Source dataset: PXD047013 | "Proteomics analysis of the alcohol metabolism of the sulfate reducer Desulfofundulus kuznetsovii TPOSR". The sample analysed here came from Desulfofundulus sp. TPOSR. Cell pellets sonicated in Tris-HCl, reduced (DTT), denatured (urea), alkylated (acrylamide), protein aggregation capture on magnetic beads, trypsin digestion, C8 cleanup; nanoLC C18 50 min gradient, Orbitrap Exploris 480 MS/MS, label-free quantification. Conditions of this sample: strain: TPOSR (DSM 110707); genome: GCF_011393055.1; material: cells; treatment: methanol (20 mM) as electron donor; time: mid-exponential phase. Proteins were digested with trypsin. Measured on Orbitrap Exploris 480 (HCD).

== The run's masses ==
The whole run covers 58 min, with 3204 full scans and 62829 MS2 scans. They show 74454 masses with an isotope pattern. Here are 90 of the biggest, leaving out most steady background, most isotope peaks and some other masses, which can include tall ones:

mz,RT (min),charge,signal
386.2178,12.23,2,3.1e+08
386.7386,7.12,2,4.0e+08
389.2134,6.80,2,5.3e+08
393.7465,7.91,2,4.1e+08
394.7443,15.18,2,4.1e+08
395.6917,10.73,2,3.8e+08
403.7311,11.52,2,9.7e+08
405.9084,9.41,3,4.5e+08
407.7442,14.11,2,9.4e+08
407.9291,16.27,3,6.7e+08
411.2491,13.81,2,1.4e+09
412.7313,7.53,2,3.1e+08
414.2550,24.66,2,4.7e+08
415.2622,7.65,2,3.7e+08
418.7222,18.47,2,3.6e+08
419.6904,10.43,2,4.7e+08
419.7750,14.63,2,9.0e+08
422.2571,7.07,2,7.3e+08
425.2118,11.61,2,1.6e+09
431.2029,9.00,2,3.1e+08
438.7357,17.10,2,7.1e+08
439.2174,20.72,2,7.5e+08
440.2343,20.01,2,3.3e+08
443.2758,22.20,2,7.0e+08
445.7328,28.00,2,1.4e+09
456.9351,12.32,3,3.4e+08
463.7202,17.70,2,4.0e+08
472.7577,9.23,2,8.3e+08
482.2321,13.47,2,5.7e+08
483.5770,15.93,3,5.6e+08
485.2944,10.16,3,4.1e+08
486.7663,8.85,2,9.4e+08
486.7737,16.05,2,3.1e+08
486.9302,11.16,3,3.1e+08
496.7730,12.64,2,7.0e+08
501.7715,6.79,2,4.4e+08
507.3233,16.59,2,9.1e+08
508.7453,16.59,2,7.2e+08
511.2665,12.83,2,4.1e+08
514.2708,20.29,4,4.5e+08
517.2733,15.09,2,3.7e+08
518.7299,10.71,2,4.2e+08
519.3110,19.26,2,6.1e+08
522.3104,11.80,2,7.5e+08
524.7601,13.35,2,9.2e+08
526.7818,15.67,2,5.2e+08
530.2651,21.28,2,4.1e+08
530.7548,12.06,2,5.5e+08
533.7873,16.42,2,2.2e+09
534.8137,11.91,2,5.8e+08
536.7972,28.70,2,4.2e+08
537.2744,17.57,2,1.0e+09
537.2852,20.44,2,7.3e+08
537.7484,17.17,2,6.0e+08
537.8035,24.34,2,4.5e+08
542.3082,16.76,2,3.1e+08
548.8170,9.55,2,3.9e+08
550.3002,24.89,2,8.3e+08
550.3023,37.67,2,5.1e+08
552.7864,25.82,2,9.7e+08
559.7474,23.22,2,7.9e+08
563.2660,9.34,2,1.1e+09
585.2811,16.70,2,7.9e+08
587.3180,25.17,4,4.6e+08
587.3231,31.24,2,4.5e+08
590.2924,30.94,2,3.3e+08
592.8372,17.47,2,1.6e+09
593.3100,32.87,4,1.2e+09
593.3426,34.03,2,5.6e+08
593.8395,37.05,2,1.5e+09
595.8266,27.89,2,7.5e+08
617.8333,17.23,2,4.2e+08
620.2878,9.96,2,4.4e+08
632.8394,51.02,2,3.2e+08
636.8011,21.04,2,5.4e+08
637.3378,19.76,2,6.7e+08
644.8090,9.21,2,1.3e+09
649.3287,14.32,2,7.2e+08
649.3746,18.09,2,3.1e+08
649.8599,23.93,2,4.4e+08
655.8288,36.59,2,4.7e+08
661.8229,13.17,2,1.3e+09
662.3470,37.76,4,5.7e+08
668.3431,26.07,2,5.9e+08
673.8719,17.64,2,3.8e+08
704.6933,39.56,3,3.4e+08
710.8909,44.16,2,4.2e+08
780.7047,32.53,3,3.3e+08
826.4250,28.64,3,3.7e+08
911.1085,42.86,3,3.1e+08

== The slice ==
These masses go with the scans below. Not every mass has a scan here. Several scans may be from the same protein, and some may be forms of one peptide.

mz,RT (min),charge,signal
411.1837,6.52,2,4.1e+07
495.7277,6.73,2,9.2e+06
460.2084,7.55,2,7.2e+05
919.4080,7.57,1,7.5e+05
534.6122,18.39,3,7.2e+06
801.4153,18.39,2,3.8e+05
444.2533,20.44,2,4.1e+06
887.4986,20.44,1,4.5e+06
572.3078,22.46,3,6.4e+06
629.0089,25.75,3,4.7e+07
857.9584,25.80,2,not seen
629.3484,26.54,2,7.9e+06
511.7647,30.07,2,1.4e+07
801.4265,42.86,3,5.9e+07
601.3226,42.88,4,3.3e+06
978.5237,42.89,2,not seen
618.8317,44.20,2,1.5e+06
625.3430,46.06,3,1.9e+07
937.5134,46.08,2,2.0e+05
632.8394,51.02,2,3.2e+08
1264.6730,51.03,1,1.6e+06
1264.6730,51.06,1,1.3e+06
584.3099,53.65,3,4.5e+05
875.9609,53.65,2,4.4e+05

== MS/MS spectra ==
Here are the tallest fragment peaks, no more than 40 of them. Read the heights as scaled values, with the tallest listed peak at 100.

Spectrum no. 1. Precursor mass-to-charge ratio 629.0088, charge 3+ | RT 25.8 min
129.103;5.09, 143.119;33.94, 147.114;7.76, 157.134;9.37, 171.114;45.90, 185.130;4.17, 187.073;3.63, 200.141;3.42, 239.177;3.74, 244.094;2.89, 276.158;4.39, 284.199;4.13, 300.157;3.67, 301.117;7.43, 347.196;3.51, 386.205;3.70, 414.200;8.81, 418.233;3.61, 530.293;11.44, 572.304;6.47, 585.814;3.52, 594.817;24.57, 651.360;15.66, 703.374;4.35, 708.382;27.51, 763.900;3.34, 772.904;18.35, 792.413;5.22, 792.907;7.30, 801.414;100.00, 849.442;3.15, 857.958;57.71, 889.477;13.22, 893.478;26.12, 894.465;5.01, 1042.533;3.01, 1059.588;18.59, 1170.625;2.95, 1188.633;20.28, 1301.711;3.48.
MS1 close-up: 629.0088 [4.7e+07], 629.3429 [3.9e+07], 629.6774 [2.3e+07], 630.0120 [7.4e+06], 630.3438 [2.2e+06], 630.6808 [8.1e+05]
Annotation:
147.114 → y1
276.158 → y2
347.196 → y3
418.233 → y4
703.374 → y6
889.477 → y8
1059.588 → y10
530.293 → y10++
1188.633 → y11
594.817 → y11++
1301.711 → y12
651.360 → y12++
708.382 → y13++
772.904 → y14++
801.414 → y15++
857.958 → y16++
572.304 → y16+++
893.478 → y17++
171.114 → b2
284.199 → b3
129.103 → y1-H2O
1170.625 → y11-H2O
585.814 → y11-H2O++
763.900 → y14-H2O++
792.413 → y15-H2O++
792.907 → y15-NH3++
849.442 → y16-NH3++
143.119 → a2
157.134 → internal-AL-CO
185.130 → internal-AL
187.073 → internal-GE
244.094 → internal-EN
300.157 → internal-LGE
301.117 → internal-GEN
414.200 → internal-LGEN
Peptide call: VALGENIEGLSVREAAEK
Reliability: 0.99

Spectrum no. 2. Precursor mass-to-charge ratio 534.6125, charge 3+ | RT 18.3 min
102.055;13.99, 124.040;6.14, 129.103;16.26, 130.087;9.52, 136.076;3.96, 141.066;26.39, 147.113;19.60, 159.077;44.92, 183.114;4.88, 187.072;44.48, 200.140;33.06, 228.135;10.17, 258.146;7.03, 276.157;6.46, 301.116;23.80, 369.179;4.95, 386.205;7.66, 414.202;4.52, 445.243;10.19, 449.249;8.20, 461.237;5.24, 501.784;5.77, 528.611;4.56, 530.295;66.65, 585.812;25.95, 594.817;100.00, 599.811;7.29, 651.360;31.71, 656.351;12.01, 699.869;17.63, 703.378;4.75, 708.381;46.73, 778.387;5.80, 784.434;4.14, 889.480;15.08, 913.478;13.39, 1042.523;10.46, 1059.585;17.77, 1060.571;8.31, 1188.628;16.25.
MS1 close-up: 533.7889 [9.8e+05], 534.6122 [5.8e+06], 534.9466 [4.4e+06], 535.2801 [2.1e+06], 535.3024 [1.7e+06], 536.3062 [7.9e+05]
Relative to scan 1, the neutral mass is about 283.19 Da lighter. Recurring here: that scan's y6, y8, y10, y10++, y11, y11++, y12++ and y13++.
Annotation:
147.113 → y1
276.157 → y2
703.378 → y6
889.480 → y8
445.243 → y8++
501.784 → y9++
1059.585 → y10
530.295 → y10++
1188.628 → y11
594.817 → y11++
651.360 → y12++
708.381 → y13++
187.072 → b2
301.116 → b3
414.202 → b4
129.103 → y1-H2O
130.087 → y1-NH3
258.146 → y2-H2O
784.434 → y7-H2O
585.812 → y11-H2O++
699.869 → y13-NH3++
159.077 → a2
386.205 → a4
528.611 → p-H2O+++
200.140 → internal-NI-CO
228.135 → internal-NI
102.055 → Imm-E
Peptide call: GENIEGLSVREAAEK
Reliability: 0.99

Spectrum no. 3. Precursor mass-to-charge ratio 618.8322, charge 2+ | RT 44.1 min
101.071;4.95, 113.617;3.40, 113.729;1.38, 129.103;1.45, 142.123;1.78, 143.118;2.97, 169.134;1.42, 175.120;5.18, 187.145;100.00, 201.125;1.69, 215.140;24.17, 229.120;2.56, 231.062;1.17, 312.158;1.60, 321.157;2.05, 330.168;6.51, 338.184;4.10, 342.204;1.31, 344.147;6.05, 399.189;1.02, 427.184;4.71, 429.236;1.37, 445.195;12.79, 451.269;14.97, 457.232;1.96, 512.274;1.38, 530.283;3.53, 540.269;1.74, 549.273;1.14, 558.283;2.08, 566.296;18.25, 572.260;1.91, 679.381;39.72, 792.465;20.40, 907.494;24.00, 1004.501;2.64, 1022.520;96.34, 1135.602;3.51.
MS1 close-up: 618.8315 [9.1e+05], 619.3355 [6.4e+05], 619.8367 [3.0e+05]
Annotation:
175.120 → y1
338.184 → y2
451.269 → y3
566.296 → y4
679.381 → y5
907.494 → y7
1022.520 → y8
1135.602 → y9
215.140 → b2
330.168 → b3
558.283 → b5
321.157 → y2-NH3
549.273 → y4-NH3
1004.501 → y8-H2O
312.158 → b3-H2O
540.269 → b5-H2O
187.145 → a2
530.283 → a5
201.125 → internal-LD-CO
229.120 → internal-LD
342.204 → internal-EVI
344.147 → internal-DEV
457.232 → internal-LDEV
Peptide call: TLDEVIDIYR
Reliability: 0.65
Could also be: TLEDVIDIYR (prob. 0.05)
Two adjacent residues could be the other way round.

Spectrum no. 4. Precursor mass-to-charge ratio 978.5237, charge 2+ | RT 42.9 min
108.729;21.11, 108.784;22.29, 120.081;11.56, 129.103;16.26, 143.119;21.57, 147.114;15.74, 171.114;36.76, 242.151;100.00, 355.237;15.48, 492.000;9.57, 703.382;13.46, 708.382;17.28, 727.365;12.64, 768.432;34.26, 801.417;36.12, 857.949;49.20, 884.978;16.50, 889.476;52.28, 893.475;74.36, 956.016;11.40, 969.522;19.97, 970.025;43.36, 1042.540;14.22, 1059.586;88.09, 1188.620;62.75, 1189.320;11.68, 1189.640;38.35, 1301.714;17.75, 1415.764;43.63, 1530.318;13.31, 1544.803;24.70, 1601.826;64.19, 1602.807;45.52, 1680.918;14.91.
Against scan 1, this peptide measures about 71.03 Da heavier. Recurring here: scan 1's y8, y10, y11, y12, y13++, y15++, y16++ and y17++. Shifted by that mass: scan 1's b3 to 355.237 (b4 here).
Annotation:
147.114 → y1
703.382 → y6
889.476 → y8
1059.586 → y10
1188.620 → y11
1301.714 → y12
1415.764 → y13
708.382 → y13++
1544.803 → y14
1601.826 → y15
801.417 → y15++
857.949 → y16++
893.475 → y17++
171.114 → b2
242.151 → b3
355.237 → b4
768.432 → b8
1680.918 → b17
129.103 → y1-H2O
143.119 → a2
969.522 → p-H2O++
970.025 → p-NH3++
Peptide call: AVALGENIEGLSVREAAEK
Reliability: 0.90

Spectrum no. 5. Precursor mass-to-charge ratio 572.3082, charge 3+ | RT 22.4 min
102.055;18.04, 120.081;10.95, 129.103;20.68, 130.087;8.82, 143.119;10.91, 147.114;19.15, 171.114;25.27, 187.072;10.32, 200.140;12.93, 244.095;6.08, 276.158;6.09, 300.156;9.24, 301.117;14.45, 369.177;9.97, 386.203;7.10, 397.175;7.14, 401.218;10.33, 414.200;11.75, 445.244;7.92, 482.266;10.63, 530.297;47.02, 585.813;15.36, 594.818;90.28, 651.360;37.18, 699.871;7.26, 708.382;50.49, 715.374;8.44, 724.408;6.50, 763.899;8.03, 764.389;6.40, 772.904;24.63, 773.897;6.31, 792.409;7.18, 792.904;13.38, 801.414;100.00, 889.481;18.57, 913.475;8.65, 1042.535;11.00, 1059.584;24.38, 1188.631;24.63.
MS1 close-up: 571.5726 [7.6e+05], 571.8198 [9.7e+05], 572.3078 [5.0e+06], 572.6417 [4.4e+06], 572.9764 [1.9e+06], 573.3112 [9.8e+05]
Against scan 2, this peptide measures about 113.09 Da heavier. Shared peaks include scan 2's y8, y8++, y10, y10++, y11, y11++, y12++ and y13++. Moved by the same mass: that scan's b2 to 300.156 (b3 here), b3 to 414.200 (b4 here).
Annotation:
147.114 → y1
276.158 → y2
889.481 → y8
445.244 → y8++
1059.584 → y10
530.297 → y10++
1188.631 → y11
594.818 → y11++
651.360 → y12++
708.382 → y13++
772.904 → y14++
801.414 → y15++
171.114 → b2
300.156 → b3
414.200 → b4
913.475 → b9
129.103 → y1-H2O
130.087 → y1-NH3
585.813 → y11-H2O++
699.871 → y13-NH3++
763.899 → y14-H2O++
764.389 → y14-NH3++
792.409 → y15-H2O++
792.904 → y15-NH3++
397.175 → b4-NH3
143.119 → a2
386.203 → a4
187.072 → internal-GE
244.095 → internal-EN
301.117 → internal-GEN
102.055 → Imm-E
Peptide call: LGENIEGLSVREAAEK
Reliability: 0.99

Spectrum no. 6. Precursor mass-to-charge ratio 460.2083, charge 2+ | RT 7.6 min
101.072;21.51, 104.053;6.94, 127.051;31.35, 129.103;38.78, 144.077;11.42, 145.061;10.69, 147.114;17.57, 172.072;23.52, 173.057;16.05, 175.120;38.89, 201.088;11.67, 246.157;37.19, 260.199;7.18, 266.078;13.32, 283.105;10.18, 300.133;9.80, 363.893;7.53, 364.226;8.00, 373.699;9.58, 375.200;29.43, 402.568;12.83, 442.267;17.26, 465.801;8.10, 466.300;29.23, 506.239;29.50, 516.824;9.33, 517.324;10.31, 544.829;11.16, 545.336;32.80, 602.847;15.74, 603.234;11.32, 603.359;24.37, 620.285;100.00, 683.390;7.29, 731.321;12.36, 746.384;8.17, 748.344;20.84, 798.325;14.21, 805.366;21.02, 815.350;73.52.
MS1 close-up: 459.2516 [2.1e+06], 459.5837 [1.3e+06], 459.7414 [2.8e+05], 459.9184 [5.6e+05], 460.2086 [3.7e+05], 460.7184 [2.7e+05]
Annotation:
175.120 → y1
246.157 → y2
375.200 → y3
506.239 → y4
620.285 → y5
748.344 → y6
805.366 → y7
172.072 → b2
300.133 → b3
731.321 → y6-NH3
283.105 → b3-NH3
144.077 → a2
201.088 → internal-EA
101.072 → Imm-Q
104.053 → Imm-M
Peptide call: NGQNMEAR
Reliability: 0.99

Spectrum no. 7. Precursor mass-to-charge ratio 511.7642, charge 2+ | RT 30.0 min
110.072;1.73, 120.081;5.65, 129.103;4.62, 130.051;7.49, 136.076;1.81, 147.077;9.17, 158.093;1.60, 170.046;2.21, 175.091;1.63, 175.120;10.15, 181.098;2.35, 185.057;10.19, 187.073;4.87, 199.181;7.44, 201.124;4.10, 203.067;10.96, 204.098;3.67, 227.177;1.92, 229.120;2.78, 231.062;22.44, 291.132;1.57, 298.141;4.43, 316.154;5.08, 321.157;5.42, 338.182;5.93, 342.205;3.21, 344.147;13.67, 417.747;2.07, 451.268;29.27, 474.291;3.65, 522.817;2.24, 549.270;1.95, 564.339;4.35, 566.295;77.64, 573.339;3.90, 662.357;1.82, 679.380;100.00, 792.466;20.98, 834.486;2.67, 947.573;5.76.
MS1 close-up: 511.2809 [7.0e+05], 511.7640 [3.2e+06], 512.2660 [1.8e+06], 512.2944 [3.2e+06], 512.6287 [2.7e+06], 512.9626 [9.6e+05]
Annotation:
175.120 → y1
338.182 → y2
451.268 → y3
566.295 → y4
679.380 → y5
344.147 → b3
158.093 → y1-NH3
321.157 → y2-NH3
549.270 → y4-NH3
662.357 → y5-NH3
316.154 → a3
201.124 → internal-ID-CO
229.120 → internal-ID
342.205 → internal-IDI
136.076 → Imm-Y
Peptide call: EDVIDIYR
Reliability: 0.99

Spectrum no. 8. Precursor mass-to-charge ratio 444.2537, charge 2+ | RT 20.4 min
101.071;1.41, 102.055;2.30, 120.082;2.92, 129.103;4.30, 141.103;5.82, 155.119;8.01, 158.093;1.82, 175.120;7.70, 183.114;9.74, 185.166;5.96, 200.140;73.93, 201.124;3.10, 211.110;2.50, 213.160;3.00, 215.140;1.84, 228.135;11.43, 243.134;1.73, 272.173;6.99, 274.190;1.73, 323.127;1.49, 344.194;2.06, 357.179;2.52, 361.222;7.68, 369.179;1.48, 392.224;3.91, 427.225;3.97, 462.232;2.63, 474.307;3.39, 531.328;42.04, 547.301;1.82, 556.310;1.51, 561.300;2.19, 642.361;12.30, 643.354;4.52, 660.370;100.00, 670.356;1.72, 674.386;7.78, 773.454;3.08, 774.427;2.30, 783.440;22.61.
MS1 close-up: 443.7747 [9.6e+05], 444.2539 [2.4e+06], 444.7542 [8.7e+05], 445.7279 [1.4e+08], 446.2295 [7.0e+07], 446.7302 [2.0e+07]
Annotation:
175.120 → y1
274.190 → y2
361.222 → y3
474.307 → y4
531.328 → y5
660.370 → y6
773.454 → y7
228.135 → b2
357.179 → b3
158.093 → y1-NH3
344.194 → y3-NH3
642.361 → y6-H2O
211.110 → b2-NH3
200.140 → a2
183.114 → internal-LS-H2O
201.124 → internal-LS
215.140 → internal-IE-CO
243.134 → internal-IE
102.055 → Imm-E
Peptide call: NIEGLSVR
Reliability: 0.99

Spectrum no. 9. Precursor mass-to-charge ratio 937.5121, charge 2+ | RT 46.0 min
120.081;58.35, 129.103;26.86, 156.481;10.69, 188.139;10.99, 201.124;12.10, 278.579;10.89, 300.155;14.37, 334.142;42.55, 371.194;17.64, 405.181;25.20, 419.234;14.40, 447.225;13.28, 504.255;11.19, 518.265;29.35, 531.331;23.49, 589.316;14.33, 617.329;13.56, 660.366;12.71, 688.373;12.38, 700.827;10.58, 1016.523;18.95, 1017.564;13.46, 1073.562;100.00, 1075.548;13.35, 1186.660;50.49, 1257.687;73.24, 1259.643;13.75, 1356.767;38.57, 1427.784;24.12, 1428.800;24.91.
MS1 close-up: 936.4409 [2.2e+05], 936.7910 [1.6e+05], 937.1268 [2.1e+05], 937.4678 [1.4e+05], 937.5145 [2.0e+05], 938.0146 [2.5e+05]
Annotation:
531.331 → y5
660.366 → y6
1016.523 → y9
1073.562 → y10
1186.660 → y11
1257.687 → y12
1356.767 → y13
1427.784 → y14
334.142 → b3
447.225 → b4
518.265 → b5
617.329 → b6
688.373 → b7
419.234 → a4
201.124 → internal-LS
300.155 → internal-ADI
371.194 → internal-ADIA
120.081 → Imm-F
1428.800 → y14 M+1
Peptide call: FADIAVALGENIEGLSVR
Reliability: 0.99

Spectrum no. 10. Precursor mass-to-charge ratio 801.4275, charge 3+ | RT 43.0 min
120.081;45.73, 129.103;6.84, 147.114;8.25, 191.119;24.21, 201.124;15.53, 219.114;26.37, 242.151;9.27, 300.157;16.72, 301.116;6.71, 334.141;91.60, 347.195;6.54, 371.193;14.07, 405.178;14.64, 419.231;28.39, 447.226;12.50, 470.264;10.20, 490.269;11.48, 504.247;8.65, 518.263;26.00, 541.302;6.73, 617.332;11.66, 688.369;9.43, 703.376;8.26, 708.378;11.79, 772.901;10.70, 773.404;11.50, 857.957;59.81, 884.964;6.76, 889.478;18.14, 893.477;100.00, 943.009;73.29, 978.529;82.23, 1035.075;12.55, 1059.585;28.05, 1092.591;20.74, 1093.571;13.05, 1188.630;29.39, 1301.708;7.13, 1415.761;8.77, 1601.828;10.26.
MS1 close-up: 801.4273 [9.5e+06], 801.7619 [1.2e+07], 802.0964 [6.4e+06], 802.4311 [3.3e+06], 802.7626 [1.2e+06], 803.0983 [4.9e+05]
Relative to scan 4, this peptide measures about 446.23 Da heavier. The peaks in common include scan 4's y10, y11, y12, y13, y13++, y15, y16++ and y17++. Moved by the same mass: that scan's b2 to 617.332 (b6 here), b3 to 688.369 (b7 here).
Annotation:
147.114 → y1
347.195 → y3
703.376 → y6
889.478 → y8
1059.585 → y10
1188.630 → y11
1301.708 → y12
1415.761 → y13
708.378 → y13++
772.901 → y14++
1601.828 → y15
857.957 → y16++
893.477 → y17++
943.009 → y18++
978.529 → y19++
1035.075 → y20++
1092.591 → y21++
219.114 → b2
334.141 → b3
447.226 → b4
518.263 → b5
617.332 → b6
688.369 → b7
129.103 → y1-H2O
884.964 → y17-NH3++
191.119 → a2
419.231 → a4
490.269 → a5
201.124 → internal-LS
242.151 → internal-AVA
300.157 → internal-ADI
301.116 → internal-GEN
371.193 → internal-ADIA
120.081 → Imm-F
773.404 → y14++ M+1
Peptide call: FADIAVALGENIEGLSVREAAEK
Reliability: 0.99

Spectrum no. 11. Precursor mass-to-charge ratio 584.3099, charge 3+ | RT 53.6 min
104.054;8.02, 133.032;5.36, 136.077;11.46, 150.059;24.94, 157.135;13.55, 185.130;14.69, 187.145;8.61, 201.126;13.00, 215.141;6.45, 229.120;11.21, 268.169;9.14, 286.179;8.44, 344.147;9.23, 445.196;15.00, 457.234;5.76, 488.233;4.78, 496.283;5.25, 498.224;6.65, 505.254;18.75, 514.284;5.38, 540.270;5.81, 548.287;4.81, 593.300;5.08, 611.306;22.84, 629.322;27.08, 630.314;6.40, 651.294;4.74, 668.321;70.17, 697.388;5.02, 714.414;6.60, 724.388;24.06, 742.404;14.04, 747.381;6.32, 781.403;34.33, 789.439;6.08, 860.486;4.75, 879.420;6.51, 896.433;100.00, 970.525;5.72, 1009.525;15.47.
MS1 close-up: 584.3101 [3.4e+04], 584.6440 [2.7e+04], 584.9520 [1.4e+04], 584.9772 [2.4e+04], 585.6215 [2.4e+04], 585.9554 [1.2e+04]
Annotation:
150.059 → y1
505.254 → y4
668.321 → y5
781.403 → y6
896.433 → y7
1009.525 → y8
185.130 → b2
286.179 → b3
742.404 → b7
970.525 → b9
488.233 → y4-NH3
651.294 → y5-NH3
879.420 → y7-NH3
268.169 → b3-H2O
724.388 → b7-H2O
157.135 → a2
187.145 → internal-TL-CO
201.126 → internal-ID-CO
215.141 → internal-TL
229.120 → internal-ID
344.147 → internal-EDV
457.234 → internal-LEDV
548.287 → internal-DIYR
104.054 → Imm-M
136.077 → Imm-Y
Peptide call: LATLEDVIDIYRQAM
Reliability: 0.99

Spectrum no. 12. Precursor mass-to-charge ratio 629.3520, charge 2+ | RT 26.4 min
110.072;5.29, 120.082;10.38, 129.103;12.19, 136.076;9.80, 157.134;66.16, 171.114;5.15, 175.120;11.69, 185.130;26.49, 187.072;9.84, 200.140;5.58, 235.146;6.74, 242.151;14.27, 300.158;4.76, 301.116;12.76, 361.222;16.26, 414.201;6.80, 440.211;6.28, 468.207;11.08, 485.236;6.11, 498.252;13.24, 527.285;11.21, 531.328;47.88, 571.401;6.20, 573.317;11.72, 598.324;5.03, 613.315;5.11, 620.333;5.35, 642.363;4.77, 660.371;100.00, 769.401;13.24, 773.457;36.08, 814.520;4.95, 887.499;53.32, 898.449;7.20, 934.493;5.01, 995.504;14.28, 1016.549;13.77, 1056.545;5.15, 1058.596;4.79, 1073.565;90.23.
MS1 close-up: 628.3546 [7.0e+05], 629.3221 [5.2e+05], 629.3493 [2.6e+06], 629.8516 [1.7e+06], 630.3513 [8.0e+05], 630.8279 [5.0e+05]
Compared with scan 8, the neutral mass is about 370.20 Da heavier. The peaks in common include that scan's y1, y3, y5, y6 and y7. Moved by the same mass: scan 8's b2 to 598.324 (b6 here).
Annotation:
175.120 → y1
361.222 → y3
531.328 → y5
660.371 → y6
773.457 → y7
887.499 → y8
1016.549 → y9
1073.565 → y10
185.130 → b2
242.151 → b3
485.236 → b5
598.324 → b6
642.363 → y6-H2O
1056.545 → y10-NH3
468.207 → b5-NH3
157.134 → a2
171.114 → internal-LG
187.072 → internal-GE
300.158 → internal-LGE
301.116 → internal-GEN
414.201 → internal-LGEN
Peptide call: ALGENIEGLSVR
Reliability: 0.90

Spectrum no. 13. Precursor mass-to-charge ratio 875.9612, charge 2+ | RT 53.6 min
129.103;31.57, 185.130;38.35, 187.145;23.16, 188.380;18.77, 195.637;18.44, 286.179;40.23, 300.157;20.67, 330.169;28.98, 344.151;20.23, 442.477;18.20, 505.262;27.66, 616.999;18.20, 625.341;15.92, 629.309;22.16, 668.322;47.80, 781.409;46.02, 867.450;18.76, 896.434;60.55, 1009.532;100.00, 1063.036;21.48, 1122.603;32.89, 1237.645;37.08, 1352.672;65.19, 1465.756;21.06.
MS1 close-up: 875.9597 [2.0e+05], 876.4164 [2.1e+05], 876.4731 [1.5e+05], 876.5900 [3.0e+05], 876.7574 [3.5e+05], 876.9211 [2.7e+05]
Same neutral mass as scan 11, at another charge and at about the same time. The peaks in common include that scan's b2, b3, y4, y5, y6, y7 and y8.
Annotation:
505.262 → y4
668.322 → y5
781.409 → y6
896.434 → y7
1009.532 → y8
1352.672 → y11
1465.756 → y12
185.130 → b2
286.179 → b3
867.450 → p-NH3++
344.151 → internal-EDV
Peptide call: LATLEDVIDIYRQAM
Reliability: 0.98

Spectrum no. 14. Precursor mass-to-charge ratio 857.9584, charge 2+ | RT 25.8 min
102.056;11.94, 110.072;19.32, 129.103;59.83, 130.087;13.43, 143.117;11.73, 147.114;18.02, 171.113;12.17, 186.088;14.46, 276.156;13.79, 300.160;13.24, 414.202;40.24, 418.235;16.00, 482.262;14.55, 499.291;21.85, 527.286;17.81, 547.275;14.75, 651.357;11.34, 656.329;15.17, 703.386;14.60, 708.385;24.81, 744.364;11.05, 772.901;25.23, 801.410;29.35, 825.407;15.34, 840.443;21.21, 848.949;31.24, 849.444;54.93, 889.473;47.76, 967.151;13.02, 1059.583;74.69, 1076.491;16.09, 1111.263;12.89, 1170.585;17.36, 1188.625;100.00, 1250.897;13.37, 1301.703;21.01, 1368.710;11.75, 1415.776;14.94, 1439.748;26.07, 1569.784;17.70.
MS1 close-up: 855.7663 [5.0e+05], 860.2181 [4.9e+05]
Same neutral mass as scan 5, at another charge, but 3 min later. Recurring here: that scan's y2, y8, y10, y11, y12++, y13++, y14++ and y15++.
Annotation:
147.114 → y1
276.156 → y2
418.235 → y4
547.275 → y5
703.386 → y6
889.473 → y8
1059.583 → y10
1188.625 → y11
1301.703 → y12
651.357 → y12++
1415.776 → y13
708.385 → y13++
772.901 → y14++
801.410 → y15++
171.113 → b2
300.160 → b3
414.202 → b4
527.286 → b5
656.329 → b6
1368.710 → b13
1439.748 → b14
129.103 → y1-H2O
130.087 → y1-NH3
143.117 → a2
499.291 → a5
848.949 → p-H2O++
849.444 → p-NH3++
102.056 → Imm-E
Peptide call: LGENIEGLSVREAAEK
Reliability: 0.99

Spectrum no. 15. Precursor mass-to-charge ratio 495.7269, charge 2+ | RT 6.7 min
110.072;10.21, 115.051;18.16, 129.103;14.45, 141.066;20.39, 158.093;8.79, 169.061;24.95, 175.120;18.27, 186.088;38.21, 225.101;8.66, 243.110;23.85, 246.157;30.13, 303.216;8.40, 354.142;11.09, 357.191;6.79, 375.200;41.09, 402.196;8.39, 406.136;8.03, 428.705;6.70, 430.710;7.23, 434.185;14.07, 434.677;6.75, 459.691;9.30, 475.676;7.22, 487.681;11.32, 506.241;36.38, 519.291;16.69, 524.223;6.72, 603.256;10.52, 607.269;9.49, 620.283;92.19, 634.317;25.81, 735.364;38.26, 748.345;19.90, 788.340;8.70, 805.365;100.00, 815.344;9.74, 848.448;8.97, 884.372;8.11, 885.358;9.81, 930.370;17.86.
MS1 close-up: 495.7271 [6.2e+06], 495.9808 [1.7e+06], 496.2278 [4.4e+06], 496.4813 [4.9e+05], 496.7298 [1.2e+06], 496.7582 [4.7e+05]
Against scan 6, this peptide measures about 71.04 Da heavier. The peaks in common include scan 6's y1, y2, y3, y4, y5, y6 and y7. Moved by the same mass: that scan's b2 to 243.110 (b3 here).
Annotation:
175.120 → y1
246.157 → y2
375.200 → y3
506.241 → y4
620.283 → y5
748.345 → y6
805.365 → y7
186.088 → b2
243.110 → b3
357.191 → y3-H2O
603.256 → y5-NH3
788.340 → y7-NH3
169.061 → b2-NH3
225.101 → b3-H2O
354.142 → b4-NH3
158.093 → a2
Peptide call: ANGQNMEAR
Reliability: 0.99

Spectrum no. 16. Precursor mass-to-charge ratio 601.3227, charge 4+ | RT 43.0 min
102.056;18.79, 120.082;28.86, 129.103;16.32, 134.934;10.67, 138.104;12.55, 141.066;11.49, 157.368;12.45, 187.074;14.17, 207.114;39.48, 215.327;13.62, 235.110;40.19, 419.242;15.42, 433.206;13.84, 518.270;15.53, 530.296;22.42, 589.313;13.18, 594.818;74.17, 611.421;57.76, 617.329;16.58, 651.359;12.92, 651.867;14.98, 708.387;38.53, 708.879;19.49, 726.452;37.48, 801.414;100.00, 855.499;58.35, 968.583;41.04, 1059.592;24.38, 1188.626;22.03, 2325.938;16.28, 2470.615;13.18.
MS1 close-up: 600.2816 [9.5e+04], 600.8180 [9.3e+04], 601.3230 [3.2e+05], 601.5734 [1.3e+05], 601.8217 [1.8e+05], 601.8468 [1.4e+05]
The same neutral mass as scan 10, at another charge and at about the same time. Shared peaks include scan 10's b5, b6, y10, y11 and y13++.
Annotation:
1059.592 → y10
530.296 → y10++
1188.626 → y11
594.818 → y11++
651.359 → y12++
708.387 → y13++
801.414 → y15++
518.270 → b5
617.329 → b6
129.103 → y1-H2O
187.074 → internal-AD
102.056 → Imm-E
120.082 → Imm-F
651.867 → y12++ M+1
Peptide call: FADIAVALGENIEGLSVREAAEK
Reliability: 0.90

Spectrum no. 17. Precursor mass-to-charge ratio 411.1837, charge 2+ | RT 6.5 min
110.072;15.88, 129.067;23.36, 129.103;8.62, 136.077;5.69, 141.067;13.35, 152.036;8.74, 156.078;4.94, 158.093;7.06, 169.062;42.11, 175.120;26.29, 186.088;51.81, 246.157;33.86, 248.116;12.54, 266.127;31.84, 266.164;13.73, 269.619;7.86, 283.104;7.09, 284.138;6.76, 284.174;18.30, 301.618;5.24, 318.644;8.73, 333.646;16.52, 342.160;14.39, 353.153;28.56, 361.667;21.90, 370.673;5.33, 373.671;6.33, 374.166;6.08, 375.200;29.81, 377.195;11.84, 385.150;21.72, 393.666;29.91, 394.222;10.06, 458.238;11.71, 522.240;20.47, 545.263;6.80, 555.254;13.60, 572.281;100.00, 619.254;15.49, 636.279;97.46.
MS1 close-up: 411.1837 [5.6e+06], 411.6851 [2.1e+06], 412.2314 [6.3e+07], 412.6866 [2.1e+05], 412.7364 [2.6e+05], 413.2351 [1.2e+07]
Compared with scan 6, this peptide measures about 98.05 Da lighter. Recurring here: scan 6's y1, y2 and y3. Moved by the same mass: that scan's y5 to 522.240 (y4 here).
Annotation:
175.120 → y1
246.157 → y2
375.200 → y3
522.240 → y4
636.279 → y5
318.644 → y5++
186.088 → b2
458.238 → y4-CH4SO
572.281 → y5-CH4SO
619.254 → y5-NH3
373.671 → y6-H2O++
169.062 → b2-NH3
283.104 → b3-NH3
158.093 → a2
Peptide call: GQNM(+15.99)EAR
Reliability: 0.99

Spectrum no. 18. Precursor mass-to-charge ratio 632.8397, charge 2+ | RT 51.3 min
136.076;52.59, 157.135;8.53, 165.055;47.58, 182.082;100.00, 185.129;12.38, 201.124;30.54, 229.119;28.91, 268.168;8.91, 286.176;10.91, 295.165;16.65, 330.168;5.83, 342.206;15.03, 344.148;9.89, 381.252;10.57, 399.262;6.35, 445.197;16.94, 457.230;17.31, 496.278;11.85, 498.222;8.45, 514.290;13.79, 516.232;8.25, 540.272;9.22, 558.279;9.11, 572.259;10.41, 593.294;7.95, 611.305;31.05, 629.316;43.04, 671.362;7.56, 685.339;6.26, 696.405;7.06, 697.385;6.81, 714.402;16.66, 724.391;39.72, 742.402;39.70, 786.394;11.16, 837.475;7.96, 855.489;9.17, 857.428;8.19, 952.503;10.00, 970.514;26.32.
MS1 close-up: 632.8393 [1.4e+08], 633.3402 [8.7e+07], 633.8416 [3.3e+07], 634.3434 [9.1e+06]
Compared with scan 13, the neutral mass is about 486.24 Da lighter. Shared peaks include scan 13's b2 and b3. Moved by the same mass: scan 13's y5 to 182.082 (y1 here), y6 to 295.165 (y2 here).
Annotation:
182.082 → y1
295.165 → y2
185.129 → b2
286.176 → b3
399.262 → b4
742.402 → b7
855.489 → b8
970.514 → b9
268.168 → b3-H2O
381.252 → b4-H2O
724.391 → b7-H2O
837.475 → b8-H2O
952.503 → b9-H2O
157.135 → a2
714.402 → a7
201.124 → internal-ID-CO
229.119 → internal-ID
342.206 → internal-IDI
344.148 → internal-EDV
457.230 → internal-LEDV
136.076 → Imm-Y
Peptide call: LATLEDVIDIY
Reliability: 0.99

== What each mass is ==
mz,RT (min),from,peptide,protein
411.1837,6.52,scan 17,GQNM(+15.99)EAR,Iron-containing alcohol dehydrogenase (A0A6N7IMC2)
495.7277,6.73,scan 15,ANGQNMEAR,Iron-containing alcohol dehydrogenase (A0A6N7IMC2)
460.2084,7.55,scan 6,NGQNMEAR,Iron-containing alcohol dehydrogenase (A0A6N7IMC2)
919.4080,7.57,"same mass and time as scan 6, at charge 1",NGQNMEAR,Iron-containing alcohol dehydrogenase (A0A6N7IMC2)
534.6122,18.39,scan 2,GENIEGLSVREAAEK,Iron-containing alcohol dehydrogenase (A0A6N7IMC2)
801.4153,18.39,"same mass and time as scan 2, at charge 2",GENIEGLSVREAAEK,Iron-containing alcohol dehydrogenase (A0A6N7IMC2)
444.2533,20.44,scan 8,NIEGLSVR,Iron-containing alcohol dehydrogenase (A0A6N7IMC2)
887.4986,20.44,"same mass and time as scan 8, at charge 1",NIEGLSVR,Iron-containing alcohol dehydrogenase (A0A6N7IMC2)
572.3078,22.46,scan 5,LGENIEGLSVREAAEK,Iron-containing alcohol dehydrogenase (A0A6N7IMC2)
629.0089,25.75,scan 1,VALGENIEGLSVREAAEK,Iron-containing alcohol dehydrogenase (A0A6N7IMC2)
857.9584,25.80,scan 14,LGENIEGLSVREAAEK,Iron-containing alcohol dehydrogenase (A0A6N7IMC2)
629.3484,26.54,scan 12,ALGENIEGLSVR,Iron-containing alcohol dehydrogenase (A0A6N7IMC2)
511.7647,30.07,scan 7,EDVIDIYR,Iron-containing alcohol dehydrogenase (A0A6N7IMC2)
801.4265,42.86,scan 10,FADIAVALGENIEGLSVREAAEK,Iron-containing alcohol dehydrogenase (A0A6N7IMC2)
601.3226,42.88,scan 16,FADIAVALGENIEGLSVREAAEK,Iron-containing alcohol dehydrogenase (A0A6N7IMC2)
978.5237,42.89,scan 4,AVALGENIEGLSVREAAEK,Iron-containing alcohol dehydrogenase (A0A6N7IMC2)
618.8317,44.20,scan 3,TLDEVIDIYR (uncertain),-
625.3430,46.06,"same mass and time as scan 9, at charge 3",FADIAVALGENIEGLSVR,Iron-containing alcohol dehydrogenase (A0A6N7IMC2)
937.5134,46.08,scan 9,FADIAVALGENIEGLSVR,Iron-containing alcohol dehydrogenase (A0A6N7IMC2)
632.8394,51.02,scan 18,LATLEDVIDIY,Iron-containing alcohol dehydrogenase (A0A6N7IMC2)
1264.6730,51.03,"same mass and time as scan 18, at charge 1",LATLEDVIDIY,Iron-containing alcohol dehydrogenase (A0A6N7IMC2)
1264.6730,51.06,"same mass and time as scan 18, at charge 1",LATLEDVIDIY,Iron-containing alcohol dehydrogenase (A0A6N7IMC2)
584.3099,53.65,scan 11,LATLEDVIDIYRQAM,Iron-containing alcohol dehydrogenase (A0A6N7IMC2)
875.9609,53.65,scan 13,LATLEDVIDIYRQAM,Iron-containing alcohol dehydrogenase (A0A6N7IMC2)

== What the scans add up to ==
- Scans 1, 2, 4, 5, 6, 7, 8, 9, 10, 11, 12, 13, 14, 15, 16, 17 and 18: 14 peptides of Iron-containing alcohol dehydrogenase (GFC01_00315, A0A6N7IMC2, Desulfofundulus thermobenzoicus). These scans cover residues 236-244, 304-326 and 373-387 of its 387 residues.